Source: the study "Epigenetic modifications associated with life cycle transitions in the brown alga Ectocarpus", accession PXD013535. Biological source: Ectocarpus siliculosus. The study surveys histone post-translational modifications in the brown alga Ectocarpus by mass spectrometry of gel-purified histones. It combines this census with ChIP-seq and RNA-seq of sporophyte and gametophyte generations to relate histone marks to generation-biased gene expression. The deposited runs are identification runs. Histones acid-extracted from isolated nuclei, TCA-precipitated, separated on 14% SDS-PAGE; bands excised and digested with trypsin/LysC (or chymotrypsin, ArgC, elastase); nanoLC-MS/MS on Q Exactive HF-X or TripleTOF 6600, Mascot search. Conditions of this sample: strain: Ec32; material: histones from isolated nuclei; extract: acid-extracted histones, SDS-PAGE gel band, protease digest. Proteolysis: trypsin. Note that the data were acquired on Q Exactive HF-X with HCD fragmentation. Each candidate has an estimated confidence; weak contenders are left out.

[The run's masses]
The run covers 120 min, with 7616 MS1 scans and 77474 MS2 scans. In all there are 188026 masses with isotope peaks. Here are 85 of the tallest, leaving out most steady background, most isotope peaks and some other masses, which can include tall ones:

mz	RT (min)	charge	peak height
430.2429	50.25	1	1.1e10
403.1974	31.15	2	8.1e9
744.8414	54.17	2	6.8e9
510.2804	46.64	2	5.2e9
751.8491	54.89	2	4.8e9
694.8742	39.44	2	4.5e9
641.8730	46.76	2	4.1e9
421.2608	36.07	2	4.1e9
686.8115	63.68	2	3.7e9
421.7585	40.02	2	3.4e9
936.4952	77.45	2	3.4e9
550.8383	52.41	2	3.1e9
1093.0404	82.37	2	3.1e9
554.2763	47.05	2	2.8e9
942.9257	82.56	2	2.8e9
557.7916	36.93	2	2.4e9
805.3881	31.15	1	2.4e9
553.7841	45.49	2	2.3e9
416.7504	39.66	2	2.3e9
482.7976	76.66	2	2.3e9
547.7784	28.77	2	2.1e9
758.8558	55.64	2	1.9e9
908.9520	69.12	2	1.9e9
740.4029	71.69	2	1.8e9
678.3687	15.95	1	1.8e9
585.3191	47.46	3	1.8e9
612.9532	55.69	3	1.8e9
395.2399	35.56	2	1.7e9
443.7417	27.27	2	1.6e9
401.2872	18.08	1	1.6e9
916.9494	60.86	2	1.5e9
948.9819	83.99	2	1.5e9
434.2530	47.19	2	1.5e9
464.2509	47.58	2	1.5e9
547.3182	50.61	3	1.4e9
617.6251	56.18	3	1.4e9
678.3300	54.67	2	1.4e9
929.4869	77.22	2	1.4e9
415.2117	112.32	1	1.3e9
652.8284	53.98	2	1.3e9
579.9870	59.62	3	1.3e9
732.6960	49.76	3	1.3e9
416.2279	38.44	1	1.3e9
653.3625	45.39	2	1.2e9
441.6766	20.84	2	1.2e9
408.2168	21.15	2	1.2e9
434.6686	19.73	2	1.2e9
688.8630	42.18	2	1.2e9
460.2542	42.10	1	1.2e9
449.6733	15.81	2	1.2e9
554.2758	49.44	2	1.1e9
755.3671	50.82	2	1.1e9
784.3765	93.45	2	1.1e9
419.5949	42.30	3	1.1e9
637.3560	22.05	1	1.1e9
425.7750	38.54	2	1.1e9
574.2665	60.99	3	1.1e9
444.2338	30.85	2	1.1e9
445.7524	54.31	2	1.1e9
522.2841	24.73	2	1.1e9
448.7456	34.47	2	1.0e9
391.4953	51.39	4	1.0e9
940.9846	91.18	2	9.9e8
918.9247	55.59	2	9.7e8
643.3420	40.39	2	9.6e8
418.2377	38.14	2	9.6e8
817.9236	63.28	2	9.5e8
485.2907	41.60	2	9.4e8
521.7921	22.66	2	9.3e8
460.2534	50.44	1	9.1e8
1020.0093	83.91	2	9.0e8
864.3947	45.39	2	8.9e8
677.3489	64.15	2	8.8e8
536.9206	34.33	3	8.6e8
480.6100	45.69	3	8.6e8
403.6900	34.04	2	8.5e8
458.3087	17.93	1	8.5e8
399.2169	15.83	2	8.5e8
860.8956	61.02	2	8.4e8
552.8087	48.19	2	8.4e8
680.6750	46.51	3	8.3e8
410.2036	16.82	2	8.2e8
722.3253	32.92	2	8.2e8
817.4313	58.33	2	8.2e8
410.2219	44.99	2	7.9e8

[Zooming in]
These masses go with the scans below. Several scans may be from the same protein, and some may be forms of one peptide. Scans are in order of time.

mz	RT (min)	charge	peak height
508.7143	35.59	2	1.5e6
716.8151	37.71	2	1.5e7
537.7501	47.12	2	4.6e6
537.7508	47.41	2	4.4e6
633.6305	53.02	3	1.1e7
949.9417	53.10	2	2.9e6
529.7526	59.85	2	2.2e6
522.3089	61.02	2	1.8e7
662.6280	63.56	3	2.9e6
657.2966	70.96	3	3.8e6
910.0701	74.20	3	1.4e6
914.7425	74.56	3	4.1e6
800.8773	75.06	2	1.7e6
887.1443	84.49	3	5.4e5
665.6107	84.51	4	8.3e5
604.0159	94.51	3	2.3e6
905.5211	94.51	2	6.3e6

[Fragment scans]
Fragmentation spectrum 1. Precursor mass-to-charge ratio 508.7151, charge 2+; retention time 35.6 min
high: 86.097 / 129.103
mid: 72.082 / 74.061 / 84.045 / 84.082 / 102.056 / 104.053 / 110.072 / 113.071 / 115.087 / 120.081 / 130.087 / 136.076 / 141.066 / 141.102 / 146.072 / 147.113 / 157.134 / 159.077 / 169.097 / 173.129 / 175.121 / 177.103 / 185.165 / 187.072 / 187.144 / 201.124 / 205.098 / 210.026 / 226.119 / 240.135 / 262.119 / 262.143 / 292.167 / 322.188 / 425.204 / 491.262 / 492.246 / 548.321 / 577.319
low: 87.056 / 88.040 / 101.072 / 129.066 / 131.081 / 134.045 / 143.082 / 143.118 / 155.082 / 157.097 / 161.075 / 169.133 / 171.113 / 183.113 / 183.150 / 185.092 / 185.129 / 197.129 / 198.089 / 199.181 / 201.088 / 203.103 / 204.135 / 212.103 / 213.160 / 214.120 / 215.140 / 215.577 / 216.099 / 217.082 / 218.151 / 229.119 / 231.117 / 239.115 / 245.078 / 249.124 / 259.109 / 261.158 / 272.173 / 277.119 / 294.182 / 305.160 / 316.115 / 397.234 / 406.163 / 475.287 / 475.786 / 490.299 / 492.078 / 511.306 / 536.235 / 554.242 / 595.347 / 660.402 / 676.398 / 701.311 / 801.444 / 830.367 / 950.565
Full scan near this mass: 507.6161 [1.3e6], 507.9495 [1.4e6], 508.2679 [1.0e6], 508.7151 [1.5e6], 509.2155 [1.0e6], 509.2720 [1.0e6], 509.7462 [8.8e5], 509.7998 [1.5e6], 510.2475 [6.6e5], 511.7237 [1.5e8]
Marked peaks:
| m/z | ion |
|---|---|
| 84.045 | immonium E-H2O |
| 84.082 | immonium K-NH3 |
| 88.040 | immonium D |
| 102.056 | immonium E |
| 120.081 | immonium F |
| 134.045 | y1 |
| 136.076 | immonium Y |
| 159.077 | a2 |
| 187.072 | b2 |
| 262.143 | y2 |
| 316.115 | b3 |
| 425.204 | y3 |
| 536.235 | y4-H2O |
| 554.242 | y4 |
| 701.311 | y5 |
| 830.367 | y6 |
Possible identities:
1) ADEFEYKD	0.90

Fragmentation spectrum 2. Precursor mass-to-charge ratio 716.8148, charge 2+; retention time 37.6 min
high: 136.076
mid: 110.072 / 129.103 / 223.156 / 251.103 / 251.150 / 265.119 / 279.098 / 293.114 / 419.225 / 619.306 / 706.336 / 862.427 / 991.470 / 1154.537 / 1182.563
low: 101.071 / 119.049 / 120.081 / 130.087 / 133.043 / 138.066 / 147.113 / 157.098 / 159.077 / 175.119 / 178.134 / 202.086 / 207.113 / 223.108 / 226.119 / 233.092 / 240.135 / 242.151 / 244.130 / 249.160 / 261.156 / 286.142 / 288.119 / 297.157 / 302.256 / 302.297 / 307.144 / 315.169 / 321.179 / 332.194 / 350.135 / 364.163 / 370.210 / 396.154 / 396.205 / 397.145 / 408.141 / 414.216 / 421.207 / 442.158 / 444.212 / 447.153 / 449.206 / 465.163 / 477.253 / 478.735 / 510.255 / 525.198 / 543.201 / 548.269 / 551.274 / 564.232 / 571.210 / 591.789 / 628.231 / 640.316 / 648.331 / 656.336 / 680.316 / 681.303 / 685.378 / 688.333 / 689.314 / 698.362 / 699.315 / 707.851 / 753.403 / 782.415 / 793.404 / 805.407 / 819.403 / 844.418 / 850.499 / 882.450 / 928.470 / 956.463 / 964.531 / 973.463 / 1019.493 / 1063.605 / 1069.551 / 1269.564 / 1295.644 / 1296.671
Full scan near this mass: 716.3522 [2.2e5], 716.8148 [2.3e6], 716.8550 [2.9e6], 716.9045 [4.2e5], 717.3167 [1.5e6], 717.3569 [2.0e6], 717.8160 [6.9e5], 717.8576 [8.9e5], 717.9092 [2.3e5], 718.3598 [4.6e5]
Marked peaks:
| m/z | ion |
|---|---|
| 129.103 | y1-H2O |
| 130.087 | y1-NH3 |
| 136.076 | immonium Y |
| 147.113 | y1 |
| 157.098 | int. GV |
| 159.077 | int. SA |
| 244.130 | y2-NH3 |
| 251.103 | a2 |
| 261.156 | y2 |
| 265.119 | int. YE-CO |
| 279.098 | b2 |
| 286.142 | int. EGV |
| 288.119 | int. SAE |
| 293.114 | int. YE |
| 315.169 | y3-NH3 |
| 332.194 | y3 |
| 350.135 | int. YEG |
| 408.141 | int. DYE |
| 419.225 | y4 |
| 442.158 | b3 |
| 449.206 | int. YEGV |
| 465.163 | int. DYEG |
| 548.269 | y5 |
| 571.210 | b4 |
| 619.306 | y6 |
| 628.231 | b5 |
| 688.333 | y7-H2O |
| 689.314 | y7-NH3 |
| 706.336 | y7 |
| 805.407 | y8 |
| 844.418 | y9-H2O |
| 862.427 | y9 |
| 973.463 | y10-H2O |
| 991.470 | y10 |
| 1154.537 | y11 |
| 1269.564 | y12 |
Possible identities:
1) YDYEGVSAESANK	0.99
Likely also present: HLYHELYLGC(cam)K, charge 2, m/z 716.86; its peaks: b2 251.150, y2 307.144, y3 364.163, b3 414.216, y4 477.253, b4 551.274, y5 640.316, b5 680.316, y6 753.403, b6 793.404, b7 956.463, y8 1019.493, b8 1069.551, y9 1182.563, y10 1295.644

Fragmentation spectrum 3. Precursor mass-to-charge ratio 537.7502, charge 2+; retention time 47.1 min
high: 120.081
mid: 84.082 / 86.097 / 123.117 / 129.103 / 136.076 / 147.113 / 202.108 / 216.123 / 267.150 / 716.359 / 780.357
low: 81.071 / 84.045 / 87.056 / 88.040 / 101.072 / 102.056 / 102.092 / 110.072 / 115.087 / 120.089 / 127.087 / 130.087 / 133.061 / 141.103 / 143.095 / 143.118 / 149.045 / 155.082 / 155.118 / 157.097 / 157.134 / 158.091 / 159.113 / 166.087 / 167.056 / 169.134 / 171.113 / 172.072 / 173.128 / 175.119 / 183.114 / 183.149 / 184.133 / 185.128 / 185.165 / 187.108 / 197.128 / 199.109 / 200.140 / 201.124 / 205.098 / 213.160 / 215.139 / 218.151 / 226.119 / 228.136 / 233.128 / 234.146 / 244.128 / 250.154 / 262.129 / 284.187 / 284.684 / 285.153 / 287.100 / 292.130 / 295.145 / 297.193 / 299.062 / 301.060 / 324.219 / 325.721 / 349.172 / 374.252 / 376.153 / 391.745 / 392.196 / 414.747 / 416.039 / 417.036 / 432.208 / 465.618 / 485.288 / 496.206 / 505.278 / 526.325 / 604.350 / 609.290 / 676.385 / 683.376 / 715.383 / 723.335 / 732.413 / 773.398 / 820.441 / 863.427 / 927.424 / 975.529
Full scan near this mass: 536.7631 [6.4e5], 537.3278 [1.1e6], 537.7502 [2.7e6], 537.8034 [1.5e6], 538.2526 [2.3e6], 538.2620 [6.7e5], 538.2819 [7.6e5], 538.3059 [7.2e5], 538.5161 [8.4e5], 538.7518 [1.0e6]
Marked peaks:
| m/z | ion |
|---|---|
| 84.082 | immonium K-NH3 |
| 86.097 | immonium L/I |
| 87.056 | immonium N |
| 88.040 | immonium D |
| 120.081 | immonium F |
| 129.103 | y1-H2O |
| 130.087 | y1-NH3 |
| 147.113 | y1 |
| 234.146 | y2 |
| 267.150 | a2 |
| 295.145 | b2 |
| 349.172 | y3 |
| 376.153 | int. LM(ox)D |
| 432.208 | y4-CH4SO |
| 496.206 | y4 |
| 609.290 | y5 |
| 716.359 | y7-CH4SO |
| 723.335 | y6 |
| 780.357 | y7 |
| 863.427 | y8-CH4SO |
| 927.424 | y8 |
Possible identities:
1) FFGNLM(ox)DSK	0.99

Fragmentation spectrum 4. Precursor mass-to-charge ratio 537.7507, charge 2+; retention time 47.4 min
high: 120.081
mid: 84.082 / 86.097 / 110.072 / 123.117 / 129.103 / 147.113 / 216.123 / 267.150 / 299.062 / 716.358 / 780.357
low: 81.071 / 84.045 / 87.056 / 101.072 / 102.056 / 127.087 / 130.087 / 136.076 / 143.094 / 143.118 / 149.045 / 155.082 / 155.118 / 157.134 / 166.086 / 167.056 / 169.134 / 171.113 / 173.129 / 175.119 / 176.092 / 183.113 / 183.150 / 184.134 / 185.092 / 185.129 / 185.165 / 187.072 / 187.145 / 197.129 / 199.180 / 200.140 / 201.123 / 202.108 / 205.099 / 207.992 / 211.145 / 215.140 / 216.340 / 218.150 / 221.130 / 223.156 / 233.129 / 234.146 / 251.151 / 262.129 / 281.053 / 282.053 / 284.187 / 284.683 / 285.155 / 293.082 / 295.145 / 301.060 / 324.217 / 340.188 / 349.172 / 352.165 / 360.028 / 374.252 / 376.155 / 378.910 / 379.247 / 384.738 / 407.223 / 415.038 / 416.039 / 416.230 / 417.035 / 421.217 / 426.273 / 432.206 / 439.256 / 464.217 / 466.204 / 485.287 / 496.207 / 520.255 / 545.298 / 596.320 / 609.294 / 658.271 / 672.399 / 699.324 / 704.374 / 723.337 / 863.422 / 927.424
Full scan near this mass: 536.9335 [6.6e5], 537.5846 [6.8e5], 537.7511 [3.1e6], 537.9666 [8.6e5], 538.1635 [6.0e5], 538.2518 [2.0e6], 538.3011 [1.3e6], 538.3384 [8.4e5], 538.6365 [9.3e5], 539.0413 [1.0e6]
The same precursor as scan 3 and at about the same time. The peaks in common include that scan's y1, y2, y3, y4, y5, y6, y7 and y8.
Marked peaks:
| m/z | ion |
|---|---|
| 84.082 | immonium K-NH3 |
| 86.097 | immonium L/I |
| 87.056 | immonium N |
| 120.081 | immonium F |
| 129.103 | y1-H2O |
| 130.087 | y1-NH3 |
| 147.113 | y1 |
| 205.099 | int. FG |
| 234.146 | y2 |
| 267.150 | a2 |
| 285.155 | int. GNL |
| 295.145 | b2 |
| 349.172 | y3 |
| 352.165 | b3 |
| 376.155 | int. LM(ox)D |
| 432.206 | y4-CH4SO |
| 464.217 | y8++ |
| 466.204 | b4 |
| 496.207 | y4 |
| 545.298 | y5-CH4SO |
| 609.294 | y5 |
| 716.358 | y7-CH4SO |
| 723.337 | y6 |
| 780.357 | y7 |
| 863.422 | y8-CH4SO |
| 927.424 | y8 |
Possible identities:
1) FFGNLM(ox)DSK	0.99

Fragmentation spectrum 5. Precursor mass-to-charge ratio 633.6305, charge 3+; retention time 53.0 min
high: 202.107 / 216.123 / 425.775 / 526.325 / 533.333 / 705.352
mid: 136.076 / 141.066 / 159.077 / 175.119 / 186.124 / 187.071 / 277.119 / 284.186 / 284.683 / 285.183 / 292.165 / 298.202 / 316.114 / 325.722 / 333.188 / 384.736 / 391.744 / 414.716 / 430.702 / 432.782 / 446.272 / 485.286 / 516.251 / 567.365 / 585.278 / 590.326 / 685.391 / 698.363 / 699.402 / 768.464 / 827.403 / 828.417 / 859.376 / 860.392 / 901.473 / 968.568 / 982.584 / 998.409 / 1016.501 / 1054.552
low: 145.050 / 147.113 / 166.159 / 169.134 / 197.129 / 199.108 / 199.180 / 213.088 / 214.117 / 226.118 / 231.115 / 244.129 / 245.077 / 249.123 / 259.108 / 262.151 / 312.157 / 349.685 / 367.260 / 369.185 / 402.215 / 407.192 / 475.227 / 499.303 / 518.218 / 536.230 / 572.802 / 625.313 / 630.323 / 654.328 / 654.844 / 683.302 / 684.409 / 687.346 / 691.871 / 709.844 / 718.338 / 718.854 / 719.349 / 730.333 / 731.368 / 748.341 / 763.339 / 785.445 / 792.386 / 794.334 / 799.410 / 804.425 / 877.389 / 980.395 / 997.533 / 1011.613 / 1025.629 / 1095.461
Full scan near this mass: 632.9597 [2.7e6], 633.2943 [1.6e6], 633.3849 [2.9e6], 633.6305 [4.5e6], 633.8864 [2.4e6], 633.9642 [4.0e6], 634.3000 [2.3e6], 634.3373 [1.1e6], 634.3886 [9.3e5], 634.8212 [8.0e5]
Relative to scan 1, this peptide measures about 882.45 Da heavier. Shared peaks include scan 1's b2 and b3. Moved by the same mass: scan 1's y1 to 1016.501 (y10 here).
Marked peaks:
| m/z | ion |
|---|---|
| 136.076 | immonium Y |
| 159.077 | a2 |
| 175.119 | y1 |
| 187.071 | b2 |
| 262.151 | y2 |
| 312.157 | int. DPV |
| 316.114 | b3 |
| 333.188 | y3 |
| 407.192 | int. YKD |
| 446.272 | y4 |
| 572.802 | y11++ |
| 590.326 | y6 |
| 654.328 | y12++ |
| 687.346 | y7-H2O |
| 705.352 | y7 |
| 709.844 | y13-H2O++ |
| 718.854 | y13++ |
| 792.386 | y14++ |
| 804.425 | y8 |
| 901.473 | y9 |
| 980.395 | b8-H2O |
| 998.409 | b8 |
| 1016.501 | y10 |
| 1095.461 | b9 |
Possible identities:
1) ADEFEYKDPVDGSIASR	0.99

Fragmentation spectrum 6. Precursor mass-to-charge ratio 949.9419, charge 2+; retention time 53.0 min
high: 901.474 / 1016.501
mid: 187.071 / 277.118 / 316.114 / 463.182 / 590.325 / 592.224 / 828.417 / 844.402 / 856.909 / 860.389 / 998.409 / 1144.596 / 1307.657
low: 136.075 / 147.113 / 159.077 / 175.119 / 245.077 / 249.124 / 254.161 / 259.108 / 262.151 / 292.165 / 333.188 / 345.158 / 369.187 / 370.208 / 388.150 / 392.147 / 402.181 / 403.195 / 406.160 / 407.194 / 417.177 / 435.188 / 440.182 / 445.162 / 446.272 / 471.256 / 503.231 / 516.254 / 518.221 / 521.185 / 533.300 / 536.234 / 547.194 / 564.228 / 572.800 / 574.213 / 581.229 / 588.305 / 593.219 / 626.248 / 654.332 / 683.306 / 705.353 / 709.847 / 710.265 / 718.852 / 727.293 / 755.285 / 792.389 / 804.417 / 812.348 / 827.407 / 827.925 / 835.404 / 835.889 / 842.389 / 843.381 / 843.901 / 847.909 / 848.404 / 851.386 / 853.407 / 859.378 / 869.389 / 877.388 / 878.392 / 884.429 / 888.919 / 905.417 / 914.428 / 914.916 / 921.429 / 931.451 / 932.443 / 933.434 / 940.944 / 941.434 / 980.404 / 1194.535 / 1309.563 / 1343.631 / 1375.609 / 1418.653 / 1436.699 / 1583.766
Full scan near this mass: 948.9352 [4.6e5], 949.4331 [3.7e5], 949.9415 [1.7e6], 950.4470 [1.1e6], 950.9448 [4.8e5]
The same neutral mass as scan 5, in a different charge state and at about the same time. Recurring here: scan 5's y7, y8, y9, y10, y11++, y12++, y13++ and y14++.
Marked peaks:
| m/z | ion |
|---|---|
| 136.075 | immonium Y |
| 159.077 | a2 |
| 175.119 | y1 |
| 187.071 | b2 |
| 245.077 | int. DE |
| 249.124 | int. EF-CO |
| 259.108 | int. EF-H2O |
| 262.151 | y2 |
| 277.118 | int. EF |
| 292.165 | int. YK |
| 316.114 | b3 |
| 333.188 | y3 |
| 388.150 | int. EFE-H2O |
| 392.147 | int. DEF |
| 406.160 | int. EFE |
| 407.194 | int. YKD |
| 435.188 | a4 |
| 440.182 | int. FEY |
| 446.272 | y4 |
| 463.182 | b4 |
| 521.185 | int. DEFE |
| 533.300 | y5 |
| 536.234 | int. EYKD |
| 564.228 | a5 |
| 572.800 | y11++ |
| 574.213 | b5-H2O |
| 590.325 | y6 |
| 592.224 | b5 |
| 654.332 | y12++ |
| 705.353 | y7 |
| 709.847 | y13-H2O++ |
| 718.852 | y13++ |
| 727.293 | a6 |
| 755.285 | b6 |
| 792.389 | y14++ |
| 804.417 | y8 |
| 847.909 | y15-H2O++ |
| 848.404 | y15-NH3++ |
| 856.909 | y15++ |
| 901.474 | y9 |
| 905.417 | y16-H2O++ |
| 914.428 | y16++ |
| 940.944 | precursor-H2O++ |
| 941.434 | precursor-NH3++ |
| 980.404 | b8-H2O |
| 998.409 | b8 |
| 1016.501 | y10 |
| 1144.596 | y11 |
| 1194.535 | b10 |
| 1307.657 | y12 |
| 1309.563 | b11 |
| 1436.699 | y13 |
| 1583.766 | y14 |
Possible identities:
1) ADEFEYKDPVDGSIASR	0.99

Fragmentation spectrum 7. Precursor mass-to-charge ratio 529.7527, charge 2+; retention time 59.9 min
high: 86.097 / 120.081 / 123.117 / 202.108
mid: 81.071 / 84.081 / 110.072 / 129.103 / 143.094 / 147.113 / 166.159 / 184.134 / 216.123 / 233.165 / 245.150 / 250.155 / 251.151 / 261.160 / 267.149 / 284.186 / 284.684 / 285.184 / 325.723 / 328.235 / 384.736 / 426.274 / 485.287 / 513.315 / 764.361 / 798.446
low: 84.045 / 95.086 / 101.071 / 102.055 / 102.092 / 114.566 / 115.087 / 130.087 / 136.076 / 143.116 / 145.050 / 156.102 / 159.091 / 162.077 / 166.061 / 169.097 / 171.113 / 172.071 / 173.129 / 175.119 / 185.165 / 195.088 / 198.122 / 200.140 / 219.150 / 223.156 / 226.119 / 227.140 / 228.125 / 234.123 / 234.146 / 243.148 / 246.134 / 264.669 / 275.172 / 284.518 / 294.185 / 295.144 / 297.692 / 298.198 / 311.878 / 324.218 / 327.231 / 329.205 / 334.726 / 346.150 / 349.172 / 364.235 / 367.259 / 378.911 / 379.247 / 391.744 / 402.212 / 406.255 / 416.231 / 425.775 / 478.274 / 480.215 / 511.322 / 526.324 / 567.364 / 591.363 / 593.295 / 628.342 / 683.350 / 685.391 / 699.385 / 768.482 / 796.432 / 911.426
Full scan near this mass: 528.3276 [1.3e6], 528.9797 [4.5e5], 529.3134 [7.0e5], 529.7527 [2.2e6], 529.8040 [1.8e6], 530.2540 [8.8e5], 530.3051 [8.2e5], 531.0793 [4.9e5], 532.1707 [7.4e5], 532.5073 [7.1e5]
Against scan 3, the neutral mass is about 15.99 Da lighter. Shared peaks include that scan's b2, y1, y2 and y3. Shifted by that mass: that scan's y4 to 480.215, y5 to 593.295, y7 to 764.361, y8 to 911.426.
Marked peaks:
| m/z | ion |
|---|---|
| 84.081 | immonium K-NH3 |
| 86.097 | immonium L/I |
| 120.081 | immonium F |
| 129.103 | y1-H2O |
| 130.087 | y1-NH3 |
| 147.113 | y1 |
| 234.146 | y2 |
| 267.149 | a2 |
| 295.144 | b2 |
| 349.172 | y3 |
| 480.215 | y4 |
| 593.295 | y5 |
| 764.361 | y7 |
| 911.426 | y8 |
Possible identities:
1) FFGNLMDSK	0.99

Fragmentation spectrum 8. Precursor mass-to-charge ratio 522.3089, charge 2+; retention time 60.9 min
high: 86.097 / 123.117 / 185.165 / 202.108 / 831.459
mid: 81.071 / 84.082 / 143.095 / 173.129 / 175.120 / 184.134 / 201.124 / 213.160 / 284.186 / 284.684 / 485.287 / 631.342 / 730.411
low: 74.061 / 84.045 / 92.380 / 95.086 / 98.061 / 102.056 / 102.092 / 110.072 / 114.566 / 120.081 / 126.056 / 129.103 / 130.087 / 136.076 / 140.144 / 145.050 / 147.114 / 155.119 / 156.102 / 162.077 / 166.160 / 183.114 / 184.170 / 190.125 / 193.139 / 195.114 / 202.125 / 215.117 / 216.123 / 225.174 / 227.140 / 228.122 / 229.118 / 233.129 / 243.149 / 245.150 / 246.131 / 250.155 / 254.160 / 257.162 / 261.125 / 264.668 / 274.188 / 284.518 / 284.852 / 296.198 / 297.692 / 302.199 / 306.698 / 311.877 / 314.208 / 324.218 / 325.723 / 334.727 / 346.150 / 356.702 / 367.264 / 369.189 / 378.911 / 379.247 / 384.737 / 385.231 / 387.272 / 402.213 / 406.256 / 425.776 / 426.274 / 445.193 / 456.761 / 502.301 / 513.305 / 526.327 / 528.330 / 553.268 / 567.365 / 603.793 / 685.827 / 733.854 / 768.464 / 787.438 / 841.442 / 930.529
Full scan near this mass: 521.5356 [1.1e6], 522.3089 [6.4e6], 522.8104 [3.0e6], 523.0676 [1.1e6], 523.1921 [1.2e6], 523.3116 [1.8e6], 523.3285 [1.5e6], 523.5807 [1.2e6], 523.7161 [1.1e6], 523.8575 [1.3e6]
Marked peaks:
| m/z | ion |
|---|---|
| 74.061 | immonium T |
| 84.045 | immonium E-H2O |
| 86.097 | immonium L/I |
| 102.056 | immonium E |
| 175.120 | y1 |
| 185.165 | a2 |
| 213.160 | b2 |
| 257.162 | y2-NH3 |
| 274.188 | y2 |
| 296.198 | b3-H2O |
| 314.208 | b3 |
| 356.702 | y6-H2O++ |
| 387.272 | y3 |
| 445.193 | int. TVED |
| 456.761 | y8-H2O++ |
| 502.301 | y4 |
| 513.305 | precursor-H2O++ |
| 631.342 | y5 |
| 730.411 | y6 |
| 831.459 | y7 |
| 930.529 | y8 |
Possible identities:
1) LVTVEDIVR	0.99

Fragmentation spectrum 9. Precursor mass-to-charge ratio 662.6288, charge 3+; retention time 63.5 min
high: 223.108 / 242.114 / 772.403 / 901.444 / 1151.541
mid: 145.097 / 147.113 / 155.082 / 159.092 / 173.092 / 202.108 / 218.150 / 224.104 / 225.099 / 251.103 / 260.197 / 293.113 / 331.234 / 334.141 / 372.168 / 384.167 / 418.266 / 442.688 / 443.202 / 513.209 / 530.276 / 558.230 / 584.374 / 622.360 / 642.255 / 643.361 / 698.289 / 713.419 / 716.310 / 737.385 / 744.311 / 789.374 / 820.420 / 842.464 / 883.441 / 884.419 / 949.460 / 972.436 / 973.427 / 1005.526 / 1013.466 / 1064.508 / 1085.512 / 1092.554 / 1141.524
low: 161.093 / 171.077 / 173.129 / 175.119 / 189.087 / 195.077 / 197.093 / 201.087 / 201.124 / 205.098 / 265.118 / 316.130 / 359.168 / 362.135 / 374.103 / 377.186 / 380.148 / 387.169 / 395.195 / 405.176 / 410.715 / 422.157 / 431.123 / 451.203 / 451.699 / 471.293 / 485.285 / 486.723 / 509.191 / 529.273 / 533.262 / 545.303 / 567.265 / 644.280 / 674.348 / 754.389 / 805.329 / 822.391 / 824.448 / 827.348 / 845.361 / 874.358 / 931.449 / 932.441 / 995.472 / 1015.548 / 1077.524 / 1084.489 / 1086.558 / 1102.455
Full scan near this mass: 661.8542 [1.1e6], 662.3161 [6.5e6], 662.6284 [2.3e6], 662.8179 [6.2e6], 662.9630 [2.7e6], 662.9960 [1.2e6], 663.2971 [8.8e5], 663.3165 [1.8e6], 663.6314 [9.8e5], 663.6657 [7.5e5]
Marked peaks:
| m/z | ion |
|---|---|
| 147.113 | y1 |
| 159.092 | immonium W |
| 201.124 | y2-NH3 |
| 218.150 | y2 |
| 225.099 | b2 |
| 331.234 | y3 |
| 334.141 | int. FAD |
| 372.168 | b3 |
| 418.266 | y4 |
| 442.688 | b8-H2O++ |
| 443.202 | b4 |
| 451.699 | b8++ |
| 558.230 | b5 |
| 622.360 | y6 |
| 737.385 | y7 |
| 744.311 | b6 |
| 820.420 | y8-CH4SO |
| 827.348 | b7-H2O |
| 845.361 | b7 |
| 884.419 | y8 |
| 949.460 | y9-CH4SO |
| 973.427 | b9 |
| 1013.466 | y9 |
| 1077.524 | y11-CH4SO |
| 1084.489 | y10 |
| 1102.455 | b10 |
| 1141.524 | y11 |
Possible identities:
1) SHFADWTGAEM(ox)DGFSIAK	0.99

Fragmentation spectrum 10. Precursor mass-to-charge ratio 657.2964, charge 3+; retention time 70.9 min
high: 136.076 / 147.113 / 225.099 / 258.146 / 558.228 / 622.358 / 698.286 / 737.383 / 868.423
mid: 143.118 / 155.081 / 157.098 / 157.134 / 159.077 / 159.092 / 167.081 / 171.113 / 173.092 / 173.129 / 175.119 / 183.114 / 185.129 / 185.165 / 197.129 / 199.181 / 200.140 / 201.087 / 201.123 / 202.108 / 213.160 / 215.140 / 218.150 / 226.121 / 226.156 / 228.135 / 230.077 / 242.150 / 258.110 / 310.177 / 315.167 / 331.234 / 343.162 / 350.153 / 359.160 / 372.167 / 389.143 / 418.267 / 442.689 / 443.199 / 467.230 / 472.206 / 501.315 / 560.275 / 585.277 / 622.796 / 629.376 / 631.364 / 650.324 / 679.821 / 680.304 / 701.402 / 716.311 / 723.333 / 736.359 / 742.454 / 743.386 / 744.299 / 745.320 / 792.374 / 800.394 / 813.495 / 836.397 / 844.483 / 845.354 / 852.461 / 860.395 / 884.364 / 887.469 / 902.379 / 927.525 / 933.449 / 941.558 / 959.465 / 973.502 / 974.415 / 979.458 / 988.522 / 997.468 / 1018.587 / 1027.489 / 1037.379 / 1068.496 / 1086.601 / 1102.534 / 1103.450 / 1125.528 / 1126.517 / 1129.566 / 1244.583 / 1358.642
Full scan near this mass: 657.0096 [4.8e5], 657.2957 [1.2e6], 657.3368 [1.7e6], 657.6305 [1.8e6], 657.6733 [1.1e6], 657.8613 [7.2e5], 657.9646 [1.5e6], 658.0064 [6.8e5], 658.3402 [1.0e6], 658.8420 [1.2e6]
Compared with scan 9, this peptide measures about 16.00 Da lighter. Shared peaks include scan 9's b6, b7, y1, y2, y3, y4, y6 and y7. Shifted by that mass: that scan's y8 to 868.423, y9 to 997.468, y10 to 1068.496, y11 to 1125.528.
Marked peaks:
| m/z | ion |
|---|---|
| 147.113 | y1 |
| 159.092 | immonium W |
| 200.140 | y2-H2O |
| 201.123 | y2-NH3 |
| 218.150 | y2 |
| 225.099 | b2 |
| 258.110 | int. GAE |
| 331.234 | y3 |
| 372.167 | b3 |
| 418.267 | y4 |
| 442.689 | b8-H2O++ |
| 443.199 | b4 |
| 558.228 | b5 |
| 622.358 | y6 |
| 716.311 | a6 |
| 737.383 | y7 |
| 744.299 | b6 |
| 845.354 | b7 |
| 868.423 | y8 |
| 884.364 | b8-H2O |
| 902.379 | b8 |
| 979.458 | y9-H2O |
| 997.468 | y9 |
| 1068.496 | y10 |
| 1125.528 | y11 |
Possible identities:
1) SHFADWTGAEMDGFSIAK	0.99

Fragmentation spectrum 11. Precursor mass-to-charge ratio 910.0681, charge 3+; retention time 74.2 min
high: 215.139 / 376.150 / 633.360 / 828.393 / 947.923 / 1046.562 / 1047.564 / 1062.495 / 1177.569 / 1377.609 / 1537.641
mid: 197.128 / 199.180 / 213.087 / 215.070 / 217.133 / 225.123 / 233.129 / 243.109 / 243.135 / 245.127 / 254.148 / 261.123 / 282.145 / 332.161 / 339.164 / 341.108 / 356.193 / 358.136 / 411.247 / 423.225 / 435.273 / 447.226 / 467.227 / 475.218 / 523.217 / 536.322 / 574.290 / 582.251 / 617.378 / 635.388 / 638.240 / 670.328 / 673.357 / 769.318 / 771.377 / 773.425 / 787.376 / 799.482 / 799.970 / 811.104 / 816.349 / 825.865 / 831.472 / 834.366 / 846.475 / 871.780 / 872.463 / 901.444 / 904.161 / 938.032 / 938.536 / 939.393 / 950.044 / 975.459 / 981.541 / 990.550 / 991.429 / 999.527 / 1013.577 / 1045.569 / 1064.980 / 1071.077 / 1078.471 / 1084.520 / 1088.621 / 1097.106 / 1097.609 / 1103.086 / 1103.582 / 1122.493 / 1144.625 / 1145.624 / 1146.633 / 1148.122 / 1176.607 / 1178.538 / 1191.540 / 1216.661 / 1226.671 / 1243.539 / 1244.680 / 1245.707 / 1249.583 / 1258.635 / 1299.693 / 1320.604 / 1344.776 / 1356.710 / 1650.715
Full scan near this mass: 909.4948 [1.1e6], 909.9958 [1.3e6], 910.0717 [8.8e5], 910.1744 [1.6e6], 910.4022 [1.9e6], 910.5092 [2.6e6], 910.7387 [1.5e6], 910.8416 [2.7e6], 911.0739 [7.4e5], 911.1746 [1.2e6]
Marked peaks:
| m/z | ion |
|---|---|
| 215.139 | a2 |
| 225.123 | b2-H2O |
| 243.109 | int. GGQ |
| 243.135 | b2 |
| 282.145 | b3-H2O |
| 332.161 | int. FSP |
| 339.164 | b4-H2O |
| 356.193 | int. LGGQ |
| 358.136 | int. GGQD |
| 411.247 | y3 |
| 467.227 | b5-H2O |
| 582.251 | b6-H2O |
| 670.328 | y6 |
| 769.318 | y14++ |
| 771.377 | y7 |
| 816.349 | b8-H2O |
| 825.865 | y15++ |
| 828.393 | y8 |
| 834.366 | b8 |
| 939.393 | y17-NH3++ |
| 947.923 | y17++ |
| 975.459 | y9 |
| 991.429 | y18++ |
| 1062.495 | y10 |
| 1064.980 | y19++ |
| 1078.471 | b10 |
| 1122.493 | y20++ |
| 1191.540 | y11 |
| 1243.539 | y23++ |
| 1320.604 | y12 |
| 1377.609 | y13 |
| 1537.641 | b14 |
| 1650.715 | y15 |
Possible identities:
1) ELGGQDFSPFIC(cam)GEESFGTGSDHVR	0.99
Likely also present: ALLHTVPELNVGKGPDQINVPIFEK, charge 3, m/z 910.17; its peaks: y3 423.225, b4 435.273, b5 536.322, y5 633.360, b6 635.388, y7 846.475, y11 1299.693, y12 1356.710

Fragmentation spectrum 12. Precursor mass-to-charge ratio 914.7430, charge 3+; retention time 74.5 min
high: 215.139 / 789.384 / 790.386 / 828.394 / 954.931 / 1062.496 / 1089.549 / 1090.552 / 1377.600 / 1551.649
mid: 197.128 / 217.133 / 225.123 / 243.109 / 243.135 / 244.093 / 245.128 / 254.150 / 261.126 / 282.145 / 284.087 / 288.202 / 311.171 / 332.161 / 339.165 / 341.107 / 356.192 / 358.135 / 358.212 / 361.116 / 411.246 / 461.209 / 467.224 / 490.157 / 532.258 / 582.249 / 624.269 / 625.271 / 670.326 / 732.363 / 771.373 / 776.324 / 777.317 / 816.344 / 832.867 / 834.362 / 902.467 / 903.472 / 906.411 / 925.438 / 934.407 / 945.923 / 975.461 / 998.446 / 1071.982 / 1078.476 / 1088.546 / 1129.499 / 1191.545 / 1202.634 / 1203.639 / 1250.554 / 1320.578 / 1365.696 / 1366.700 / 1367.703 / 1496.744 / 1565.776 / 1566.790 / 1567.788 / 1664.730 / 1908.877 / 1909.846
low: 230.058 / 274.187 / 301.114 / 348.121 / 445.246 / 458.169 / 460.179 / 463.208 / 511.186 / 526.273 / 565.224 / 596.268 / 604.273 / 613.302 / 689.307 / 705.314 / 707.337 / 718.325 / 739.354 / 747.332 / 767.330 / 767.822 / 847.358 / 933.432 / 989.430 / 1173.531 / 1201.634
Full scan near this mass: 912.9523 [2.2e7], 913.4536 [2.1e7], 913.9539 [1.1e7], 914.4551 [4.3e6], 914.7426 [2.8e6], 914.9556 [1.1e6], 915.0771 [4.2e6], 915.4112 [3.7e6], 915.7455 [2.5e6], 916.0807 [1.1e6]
Compared with scan 11, this peptide measures about 14.02 Da heavier. Shared peaks include scan 11's y3, y6, y7, y8, y9, y10, y12 and y13. Moved by the same mass, divided by the ion's charge: that scan's y14++ to 776.324, y15 to 1664.730, y15++ to 832.867, y17++ to 954.931, y18++ to 998.446.
Marked peaks:
| m/z | ion |
|---|---|
| 215.139 | a2 |
| 217.133 | int. PF-CO |
| 225.123 | b2-H2O |
| 243.109 | int. GGQ |
| 243.135 | b2 |
| 244.093 | int. QD |
| 245.128 | int. PF |
| 274.187 | y2 |
| 282.145 | b3-H2O |
| 301.114 | int. GQD |
| 332.161 | int. FSP |
| 339.165 | b4-H2O |
| 356.192 | int. LGGQ |
| 358.135 | int. GGQD |
| 358.212 | int. PFI |
| 361.116 | int. C(pam)GE |
| 411.246 | y3 |
| 445.246 | int. SPFI |
| 467.224 | b5-H2O |
| 490.157 | int. C(pam)GEE |
| 526.273 | y4 |
| 532.258 | int. PFIC(pam) |
| 582.249 | b6-H2O |
| 596.268 | y11++ |
| 613.302 | y5 |
| 670.326 | y6 |
| 689.307 | y13++ |
| 718.325 | int. PFIC(pam)GE |
| 747.332 | b7 |
| 767.330 | y14-H2O++ |
| 767.822 | y14-NH3++ |
| 771.373 | y7 |
| 776.324 | y14++ |
| 816.344 | b8-H2O |
| 828.394 | y8 |
| 832.867 | y15++ |
| 834.362 | b8 |
| 906.411 | y16++ |
| 945.923 | y17-H2O++ |
| 954.931 | y17++ |
| 975.461 | y9 |
| 989.430 | y18-H2O++ |
| 998.446 | y18++ |
| 1062.496 | y10 |
| 1071.982 | y19++ |
| 1078.476 | b10 |
| 1129.499 | y20++ |
| 1173.531 | y11-H2O |
| 1250.554 | y23++ |
| 1320.578 | y12 |
| 1377.600 | y13 |
| 1664.730 | y15 |
| 1908.877 | y17 |
Possible identities:
1) ELGGQDFSPFIC(pam)GEESFGTGSDHVR	0.90

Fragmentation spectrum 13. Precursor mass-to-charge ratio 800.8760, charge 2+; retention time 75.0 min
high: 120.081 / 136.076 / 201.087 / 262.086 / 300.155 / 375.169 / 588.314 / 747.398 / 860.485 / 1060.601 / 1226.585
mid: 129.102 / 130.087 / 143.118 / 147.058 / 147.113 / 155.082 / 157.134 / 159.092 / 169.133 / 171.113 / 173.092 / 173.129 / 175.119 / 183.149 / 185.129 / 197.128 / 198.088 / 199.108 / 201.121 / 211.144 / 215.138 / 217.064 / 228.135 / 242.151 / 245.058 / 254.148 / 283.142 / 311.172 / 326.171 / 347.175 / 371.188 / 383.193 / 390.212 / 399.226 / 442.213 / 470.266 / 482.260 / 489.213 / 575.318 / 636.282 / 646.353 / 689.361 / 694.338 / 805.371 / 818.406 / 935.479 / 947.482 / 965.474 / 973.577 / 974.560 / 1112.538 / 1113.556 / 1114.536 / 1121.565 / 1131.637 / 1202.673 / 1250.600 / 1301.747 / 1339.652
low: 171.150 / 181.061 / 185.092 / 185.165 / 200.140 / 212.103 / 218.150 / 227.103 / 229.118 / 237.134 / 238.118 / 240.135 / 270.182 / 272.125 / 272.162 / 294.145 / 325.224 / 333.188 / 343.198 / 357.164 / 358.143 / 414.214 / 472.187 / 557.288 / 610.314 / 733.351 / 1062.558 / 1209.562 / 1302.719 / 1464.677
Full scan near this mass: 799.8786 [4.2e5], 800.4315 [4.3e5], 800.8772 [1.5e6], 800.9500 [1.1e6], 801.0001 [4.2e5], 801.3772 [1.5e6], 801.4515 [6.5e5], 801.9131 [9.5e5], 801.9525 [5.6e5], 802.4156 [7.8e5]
Marked peaks:
| m/z | ion |
|---|---|
| 120.081 | immonium F |
| 129.102 | y1-H2O |
| 130.087 | y1-NH3 |
| 147.113 | y1 |
| 159.092 | immonium W |
| 198.088 | b2-CH4SO |
| 245.058 | b2-NH3 |
| 262.086 | b2 |
| 311.172 | b3-CH4SO |
| 333.188 | y2 |
| 347.175 | a3 |
| 357.164 | b3-H2O |
| 358.143 | b3-NH3 |
| 375.169 | b3 |
| 390.212 | y3 |
| 472.187 | b4-NH3 |
| 489.213 | b4 |
| 588.314 | y5 |
| 636.282 | b5 |
| 689.361 | y6 |
| 818.406 | y7 |
| 965.474 | y8 |
| 1112.538 | y9 |
| 1209.562 | y10-NH3 |
| 1226.585 | y10 |
Possible identities:
1) M(ox)NINFFETPTGWK	0.99
Likely also present: AEVVAASILTASEIAR, charge 2, m/z 800.95; its peaks: y1 175.119, b2 201.087, b3 300.155, b4 399.226, y5 575.318, y6 646.353, y7 747.398, y8 860.485, y10 1060.601, y11 1131.637, y12 1202.673, y13 1301.747

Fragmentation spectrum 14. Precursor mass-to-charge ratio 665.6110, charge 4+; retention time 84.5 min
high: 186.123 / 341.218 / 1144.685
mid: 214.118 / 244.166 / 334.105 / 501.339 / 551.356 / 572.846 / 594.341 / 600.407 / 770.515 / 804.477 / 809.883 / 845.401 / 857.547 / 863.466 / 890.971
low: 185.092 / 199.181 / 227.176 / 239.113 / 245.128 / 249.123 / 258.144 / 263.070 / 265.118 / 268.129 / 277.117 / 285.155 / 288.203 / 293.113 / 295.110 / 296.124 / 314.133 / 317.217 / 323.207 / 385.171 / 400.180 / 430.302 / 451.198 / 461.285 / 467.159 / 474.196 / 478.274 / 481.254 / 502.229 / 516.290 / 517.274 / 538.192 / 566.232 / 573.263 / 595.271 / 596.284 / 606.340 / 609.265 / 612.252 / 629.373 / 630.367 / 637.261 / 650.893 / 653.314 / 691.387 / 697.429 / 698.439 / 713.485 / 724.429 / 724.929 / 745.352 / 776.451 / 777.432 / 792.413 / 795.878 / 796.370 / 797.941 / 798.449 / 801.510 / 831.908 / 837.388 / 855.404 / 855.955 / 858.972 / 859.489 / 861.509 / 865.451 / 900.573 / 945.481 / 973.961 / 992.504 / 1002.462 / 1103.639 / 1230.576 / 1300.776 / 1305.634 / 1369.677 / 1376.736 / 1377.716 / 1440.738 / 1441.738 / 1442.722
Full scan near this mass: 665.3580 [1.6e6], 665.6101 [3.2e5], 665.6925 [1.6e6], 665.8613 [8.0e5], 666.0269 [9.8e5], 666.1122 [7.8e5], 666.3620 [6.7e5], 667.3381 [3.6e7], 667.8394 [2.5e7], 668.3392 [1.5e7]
Marked peaks:
| m/z | ion |
|---|---|
| 265.118 | a2 |
| 293.113 | b2 |
| 317.217 | y3 |
| 430.302 | y4 |
| 501.339 | y5 |
| 595.271 | b10-NH3++ |
| 600.407 | y6 |
| 629.373 | y13++ |
| 653.314 | b11++ |
| 713.485 | y7 |
| 745.352 | b13++ |
| 770.515 | y8 |
| 809.883 | b14++ |
| 845.401 | b15++ |
| 857.547 | y9 |
| 973.961 | b18++ |
| 1305.634 | b11 |
Possible identities:
1) YEKDADKLDQVPSEALSGLVALGLK	0.99
Likely also present: NVADM(ox)FGVPFVHLPIPPK, charge 3, m/z 665.36; its peaks: b2 214.118, y2 244.166, b3 285.155, y3 341.218, b4 400.180, y5 551.356, y10 1144.685, y12 1300.776

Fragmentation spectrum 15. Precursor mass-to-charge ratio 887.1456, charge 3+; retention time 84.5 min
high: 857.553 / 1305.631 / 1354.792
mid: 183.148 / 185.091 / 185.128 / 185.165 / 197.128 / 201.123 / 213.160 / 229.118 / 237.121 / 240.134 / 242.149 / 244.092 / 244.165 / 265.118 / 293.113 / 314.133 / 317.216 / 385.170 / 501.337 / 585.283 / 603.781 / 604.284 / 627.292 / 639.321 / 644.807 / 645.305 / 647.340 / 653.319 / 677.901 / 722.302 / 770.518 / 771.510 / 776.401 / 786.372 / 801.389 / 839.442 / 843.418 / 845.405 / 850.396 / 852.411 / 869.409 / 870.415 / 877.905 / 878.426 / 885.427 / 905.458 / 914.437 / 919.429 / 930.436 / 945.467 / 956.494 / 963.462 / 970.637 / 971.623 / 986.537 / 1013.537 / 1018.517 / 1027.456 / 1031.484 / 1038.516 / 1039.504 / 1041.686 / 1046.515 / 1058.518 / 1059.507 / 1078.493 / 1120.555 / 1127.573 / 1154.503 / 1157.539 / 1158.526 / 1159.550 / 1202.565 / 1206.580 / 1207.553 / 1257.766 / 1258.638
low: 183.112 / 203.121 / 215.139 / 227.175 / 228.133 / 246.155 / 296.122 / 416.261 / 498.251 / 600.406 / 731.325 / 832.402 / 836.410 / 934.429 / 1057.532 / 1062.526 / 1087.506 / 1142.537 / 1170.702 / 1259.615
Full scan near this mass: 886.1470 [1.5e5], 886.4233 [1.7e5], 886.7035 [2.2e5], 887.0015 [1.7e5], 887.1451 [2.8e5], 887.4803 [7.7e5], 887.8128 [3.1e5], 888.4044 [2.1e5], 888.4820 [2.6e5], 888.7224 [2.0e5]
Same neutral mass as scan 14, at another charge and at about the same time. The peaks in common include that scan's b11, b11++, b15++, y3, y5, y6, y8 and y9.
Marked peaks:
| m/z | ion |
|---|---|
| 242.149 | int. ALG |
| 265.118 | a2 |
| 293.113 | b2 |
| 296.122 | int. PSE-H2O |
| 314.133 | int. PSE |
| 317.216 | y3 |
| 385.170 | int. PSEA |
| 501.337 | y5 |
| 600.406 | y6 |
| 603.781 | b10++ |
| 604.284 | b10++ isotope |
| 644.807 | b11-NH3++ |
| 645.305 | b11-NH3++ isotope |
| 653.319 | b11++ |
| 677.901 | y14++ |
| 722.302 | b6 |
| 770.518 | y8 |
| 836.410 | b15-H2O++ |
| 845.405 | b15++ |
| 850.396 | b7 |
| 857.553 | y9 |
| 945.467 | b17++ |
| 963.462 | b8 |
| 970.637 | y10 |
| 1041.686 | y11 |
| 1078.493 | b9 |
| 1170.702 | y12 |
| 1206.580 | b10 |
| 1257.766 | y13 |
| 1305.631 | b11 |
| 1354.792 | y14 |
Possible identities:
1) YEKDADKLDQVPSEALSGLVALGLK	0.99

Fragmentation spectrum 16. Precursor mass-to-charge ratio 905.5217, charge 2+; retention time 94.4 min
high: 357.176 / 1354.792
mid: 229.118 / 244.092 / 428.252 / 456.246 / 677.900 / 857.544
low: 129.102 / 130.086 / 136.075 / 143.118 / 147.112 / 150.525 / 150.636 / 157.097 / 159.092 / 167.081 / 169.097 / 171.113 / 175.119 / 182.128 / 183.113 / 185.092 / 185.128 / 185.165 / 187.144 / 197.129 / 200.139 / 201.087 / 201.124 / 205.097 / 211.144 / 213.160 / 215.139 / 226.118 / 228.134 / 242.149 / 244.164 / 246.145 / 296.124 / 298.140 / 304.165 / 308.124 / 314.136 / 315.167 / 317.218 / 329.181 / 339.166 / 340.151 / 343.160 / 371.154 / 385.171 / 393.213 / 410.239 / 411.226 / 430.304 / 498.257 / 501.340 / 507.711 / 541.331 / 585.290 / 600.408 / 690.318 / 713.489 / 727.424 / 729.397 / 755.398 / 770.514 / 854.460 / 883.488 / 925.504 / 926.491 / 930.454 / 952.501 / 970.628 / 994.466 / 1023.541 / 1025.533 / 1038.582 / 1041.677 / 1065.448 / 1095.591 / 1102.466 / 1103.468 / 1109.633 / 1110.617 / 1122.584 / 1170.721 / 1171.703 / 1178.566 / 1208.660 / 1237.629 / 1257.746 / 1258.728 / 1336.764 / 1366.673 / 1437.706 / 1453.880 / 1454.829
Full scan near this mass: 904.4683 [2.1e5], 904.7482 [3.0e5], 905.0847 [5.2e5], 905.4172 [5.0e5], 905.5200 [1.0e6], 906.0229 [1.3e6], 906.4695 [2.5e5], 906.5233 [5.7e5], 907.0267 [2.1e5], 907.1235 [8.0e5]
Relative to scan 14, the neutral mass is about 849.39 Da lighter. Recurring here: that scan's y3, y4, y5, y6, y7, y8 and y9. Moved by the same mass: scan 14's b11 to 456.246 (b4 here).
Marked peaks:
| m/z | ion |
|---|---|
| 129.102 | y1-H2O |
| 130.086 | y1-NH3 |
| 143.118 | int. GL-CO |
| 147.112 | y1 |
| 157.097 | int. PS-CO |
| 167.081 | int. PS-H2O |
| 171.113 | int. GL |
| 185.092 | int. PS |
| 185.128 | int. AL |
| 185.165 | int. LV-CO |
| 197.129 | int. VP |
| 200.139 | int. QV-CO |
| 201.087 | int. EA |
| 201.124 | a2 |
| 213.160 | int. LV |
| 228.134 | int. QV |
| 229.118 | b2 |
| 242.149 | int. ALG |
| 244.092 | int. DQ |
| 296.124 | int. PSE-H2O |
| 314.136 | int. PSE |
| 317.218 | y3 |
| 329.181 | a3 |
| 339.166 | b3-H2O |
| 340.151 | b3-NH3 |
| 343.160 | int. DQV |
| 357.176 | b3 |
| 385.171 | int. PSEA |
| 428.252 | a4 |
| 430.304 | y4 |
| 456.246 | b4 |
| 498.257 | int. PSEAL |
| 501.340 | y5 |
| 585.290 | int. PSEALS |
| 600.408 | y6 |
| 677.900 | y14++ |
| 713.489 | y7 |
| 770.514 | y8 |
| 857.544 | y9 |
| 970.628 | y10 |
| 1041.677 | y11 |
| 1257.746 | y13 |
| 1354.792 | y14 |
Possible identities:
1) LDQVPSEALSGLVALGLK	0.99

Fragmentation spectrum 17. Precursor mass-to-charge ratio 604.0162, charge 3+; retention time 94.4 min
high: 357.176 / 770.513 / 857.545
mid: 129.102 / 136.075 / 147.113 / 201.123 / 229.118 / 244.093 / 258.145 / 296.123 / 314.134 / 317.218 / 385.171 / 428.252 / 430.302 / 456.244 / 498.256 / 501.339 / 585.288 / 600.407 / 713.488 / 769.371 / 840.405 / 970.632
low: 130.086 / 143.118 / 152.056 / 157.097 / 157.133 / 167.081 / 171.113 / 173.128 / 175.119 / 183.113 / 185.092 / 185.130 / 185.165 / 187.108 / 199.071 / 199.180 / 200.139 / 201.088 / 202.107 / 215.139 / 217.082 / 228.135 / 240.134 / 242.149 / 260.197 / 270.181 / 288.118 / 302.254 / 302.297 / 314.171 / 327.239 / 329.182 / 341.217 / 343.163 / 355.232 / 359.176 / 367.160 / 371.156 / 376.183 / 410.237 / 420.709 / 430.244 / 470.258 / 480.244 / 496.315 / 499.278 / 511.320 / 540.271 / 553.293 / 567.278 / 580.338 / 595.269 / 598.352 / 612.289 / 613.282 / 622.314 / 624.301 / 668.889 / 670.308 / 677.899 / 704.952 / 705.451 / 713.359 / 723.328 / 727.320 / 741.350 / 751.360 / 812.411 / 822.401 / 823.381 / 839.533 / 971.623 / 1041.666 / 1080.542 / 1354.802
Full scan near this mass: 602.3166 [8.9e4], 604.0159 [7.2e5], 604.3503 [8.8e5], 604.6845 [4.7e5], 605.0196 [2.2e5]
Same neutral mass as scan 16, at another charge and at about the same time. Shared peaks include scan 16's y6, y7, y8, y9, y10, y11, y14 and y14++.
Marked peaks:
| m/z | ion |
|---|---|
| 129.102 | y1-H2O |
| 130.086 | y1-NH3 |
| 143.118 | int. GL-CO |
| 147.113 | y1 |
| 157.097 | int. PS-CO |
| 157.133 | int. AL-CO |
| 167.081 | int. PS-H2O |
| 171.113 | int. GL |
| 185.092 | int. PS |
| 185.130 | int. AL |
| 199.071 | int. SE-H2O |
| 200.139 | int. QV-CO |
| 201.088 | int. EA |
| 201.123 | a2 |
| 217.082 | int. SE |
| 228.135 | int. QV |
| 229.118 | b2 |
| 240.134 | int. LSG-H2O |
| 242.149 | int. ALG |
| 244.093 | int. DQ |
| 258.145 | int. LSG |
| 260.197 | y2 |
| 270.181 | int. GLV |
| 288.118 | int. SEA |
| 296.123 | int. PSE-H2O |
| 314.134 | int. PSE |
| 314.171 | int. EAL |
| 317.218 | y3 |
| 329.182 | a3 |
| 341.217 | int. GLVA |
| 343.163 | int. DQV |
| 355.232 | int. ALGL |
| 357.176 | b3 |
| 385.171 | int. PSEA |
| 428.252 | a4 |
| 430.302 | y4 |
| 456.244 | b4 |
| 498.256 | int. PSEAL |
| 501.339 | y5 |
| 553.293 | b5 |
| 585.288 | int. PSEALS |
| 600.407 | y6 |
| 622.314 | b6-H2O |
| 668.889 | y14-H2O++ |
| 677.899 | y14++ |
| 713.488 | y7 |
| 751.360 | b7-H2O |
| 769.371 | b7 |
| 770.513 | y8 |
| 812.411 | a8 |
| 822.401 | b8-H2O |
| 823.381 | b8-NH3 |
| 839.533 | y9-H2O |
| 840.405 | b8 |
| 857.545 | y9 |
| 970.632 | y10 |
| 1041.666 | y11 |
| 1354.802 | y14 |
Possible identities:
1) LDQVPSEALSGLVALGLK	0.99

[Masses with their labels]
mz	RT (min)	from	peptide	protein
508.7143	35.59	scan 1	ADEFEYKD	Uncharacterized protein (D8LN90)
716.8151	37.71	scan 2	YDYEGVSAESANK	Uncharacterized protein (D8LN90)
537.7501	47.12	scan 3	FFGNLM(ox)DSK	Uncharacterized protein (D8LN90)
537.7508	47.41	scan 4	FFGNLM(ox)DSK	Uncharacterized protein (D8LN90)
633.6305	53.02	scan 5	ADEFEYKDPVDGSIASR	Uncharacterized protein (D8LN90)
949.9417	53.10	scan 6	ADEFEYKDPVDGSIASR	Uncharacterized protein (D8LN90)
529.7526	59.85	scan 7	FFGNLMDSK	Uncharacterized protein (D8LN90)
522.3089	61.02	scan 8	LVTVEDIVR	Uncharacterized protein (D8LN90)
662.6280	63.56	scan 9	SHFADWTGAEM(ox)DGFSIAK	Uncharacterized protein (D8LN90)
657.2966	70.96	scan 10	SHFADWTGAEMDGFSIAK	Uncharacterized protein (D8LN90)
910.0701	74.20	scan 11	ELGGQDFSPFIC(cam)GEESFGTGSDHVR	Uncharacterized protein (D8LN90)
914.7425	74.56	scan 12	ELGGQDFSPFIC(pam)GEESFGTGSDHVR	Uncharacterized protein (D8LN90)
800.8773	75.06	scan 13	M(ox)NINFFETPTGWK	Uncharacterized protein (D8LN90)
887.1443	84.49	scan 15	YEKDADKLDQVPSEALSGLVALGLK	Uncharacterized protein (D8LN90)
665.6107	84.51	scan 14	YEKDADKLDQVPSEALSGLVALGLK	Uncharacterized protein (D8LN90)
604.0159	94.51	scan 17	LDQVPSEALSGLVALGLK	Uncharacterized protein (D8LN90)
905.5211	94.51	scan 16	LDQVPSEALSGLVALGLK	Uncharacterized protein (D8LN90)

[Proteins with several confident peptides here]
- Scans 1, 2, 3, 4, 5, 6, 7, 8, 9, 10, 11, 12, 13, 14, 15, 16 and 17: 10 peptides of Uncharacterized protein (Esi_0430_0005, D8LN90). These scans cover residues 849-895, 921-929, 943-955, 962-996 and 1030-1054 of its 1071 residues.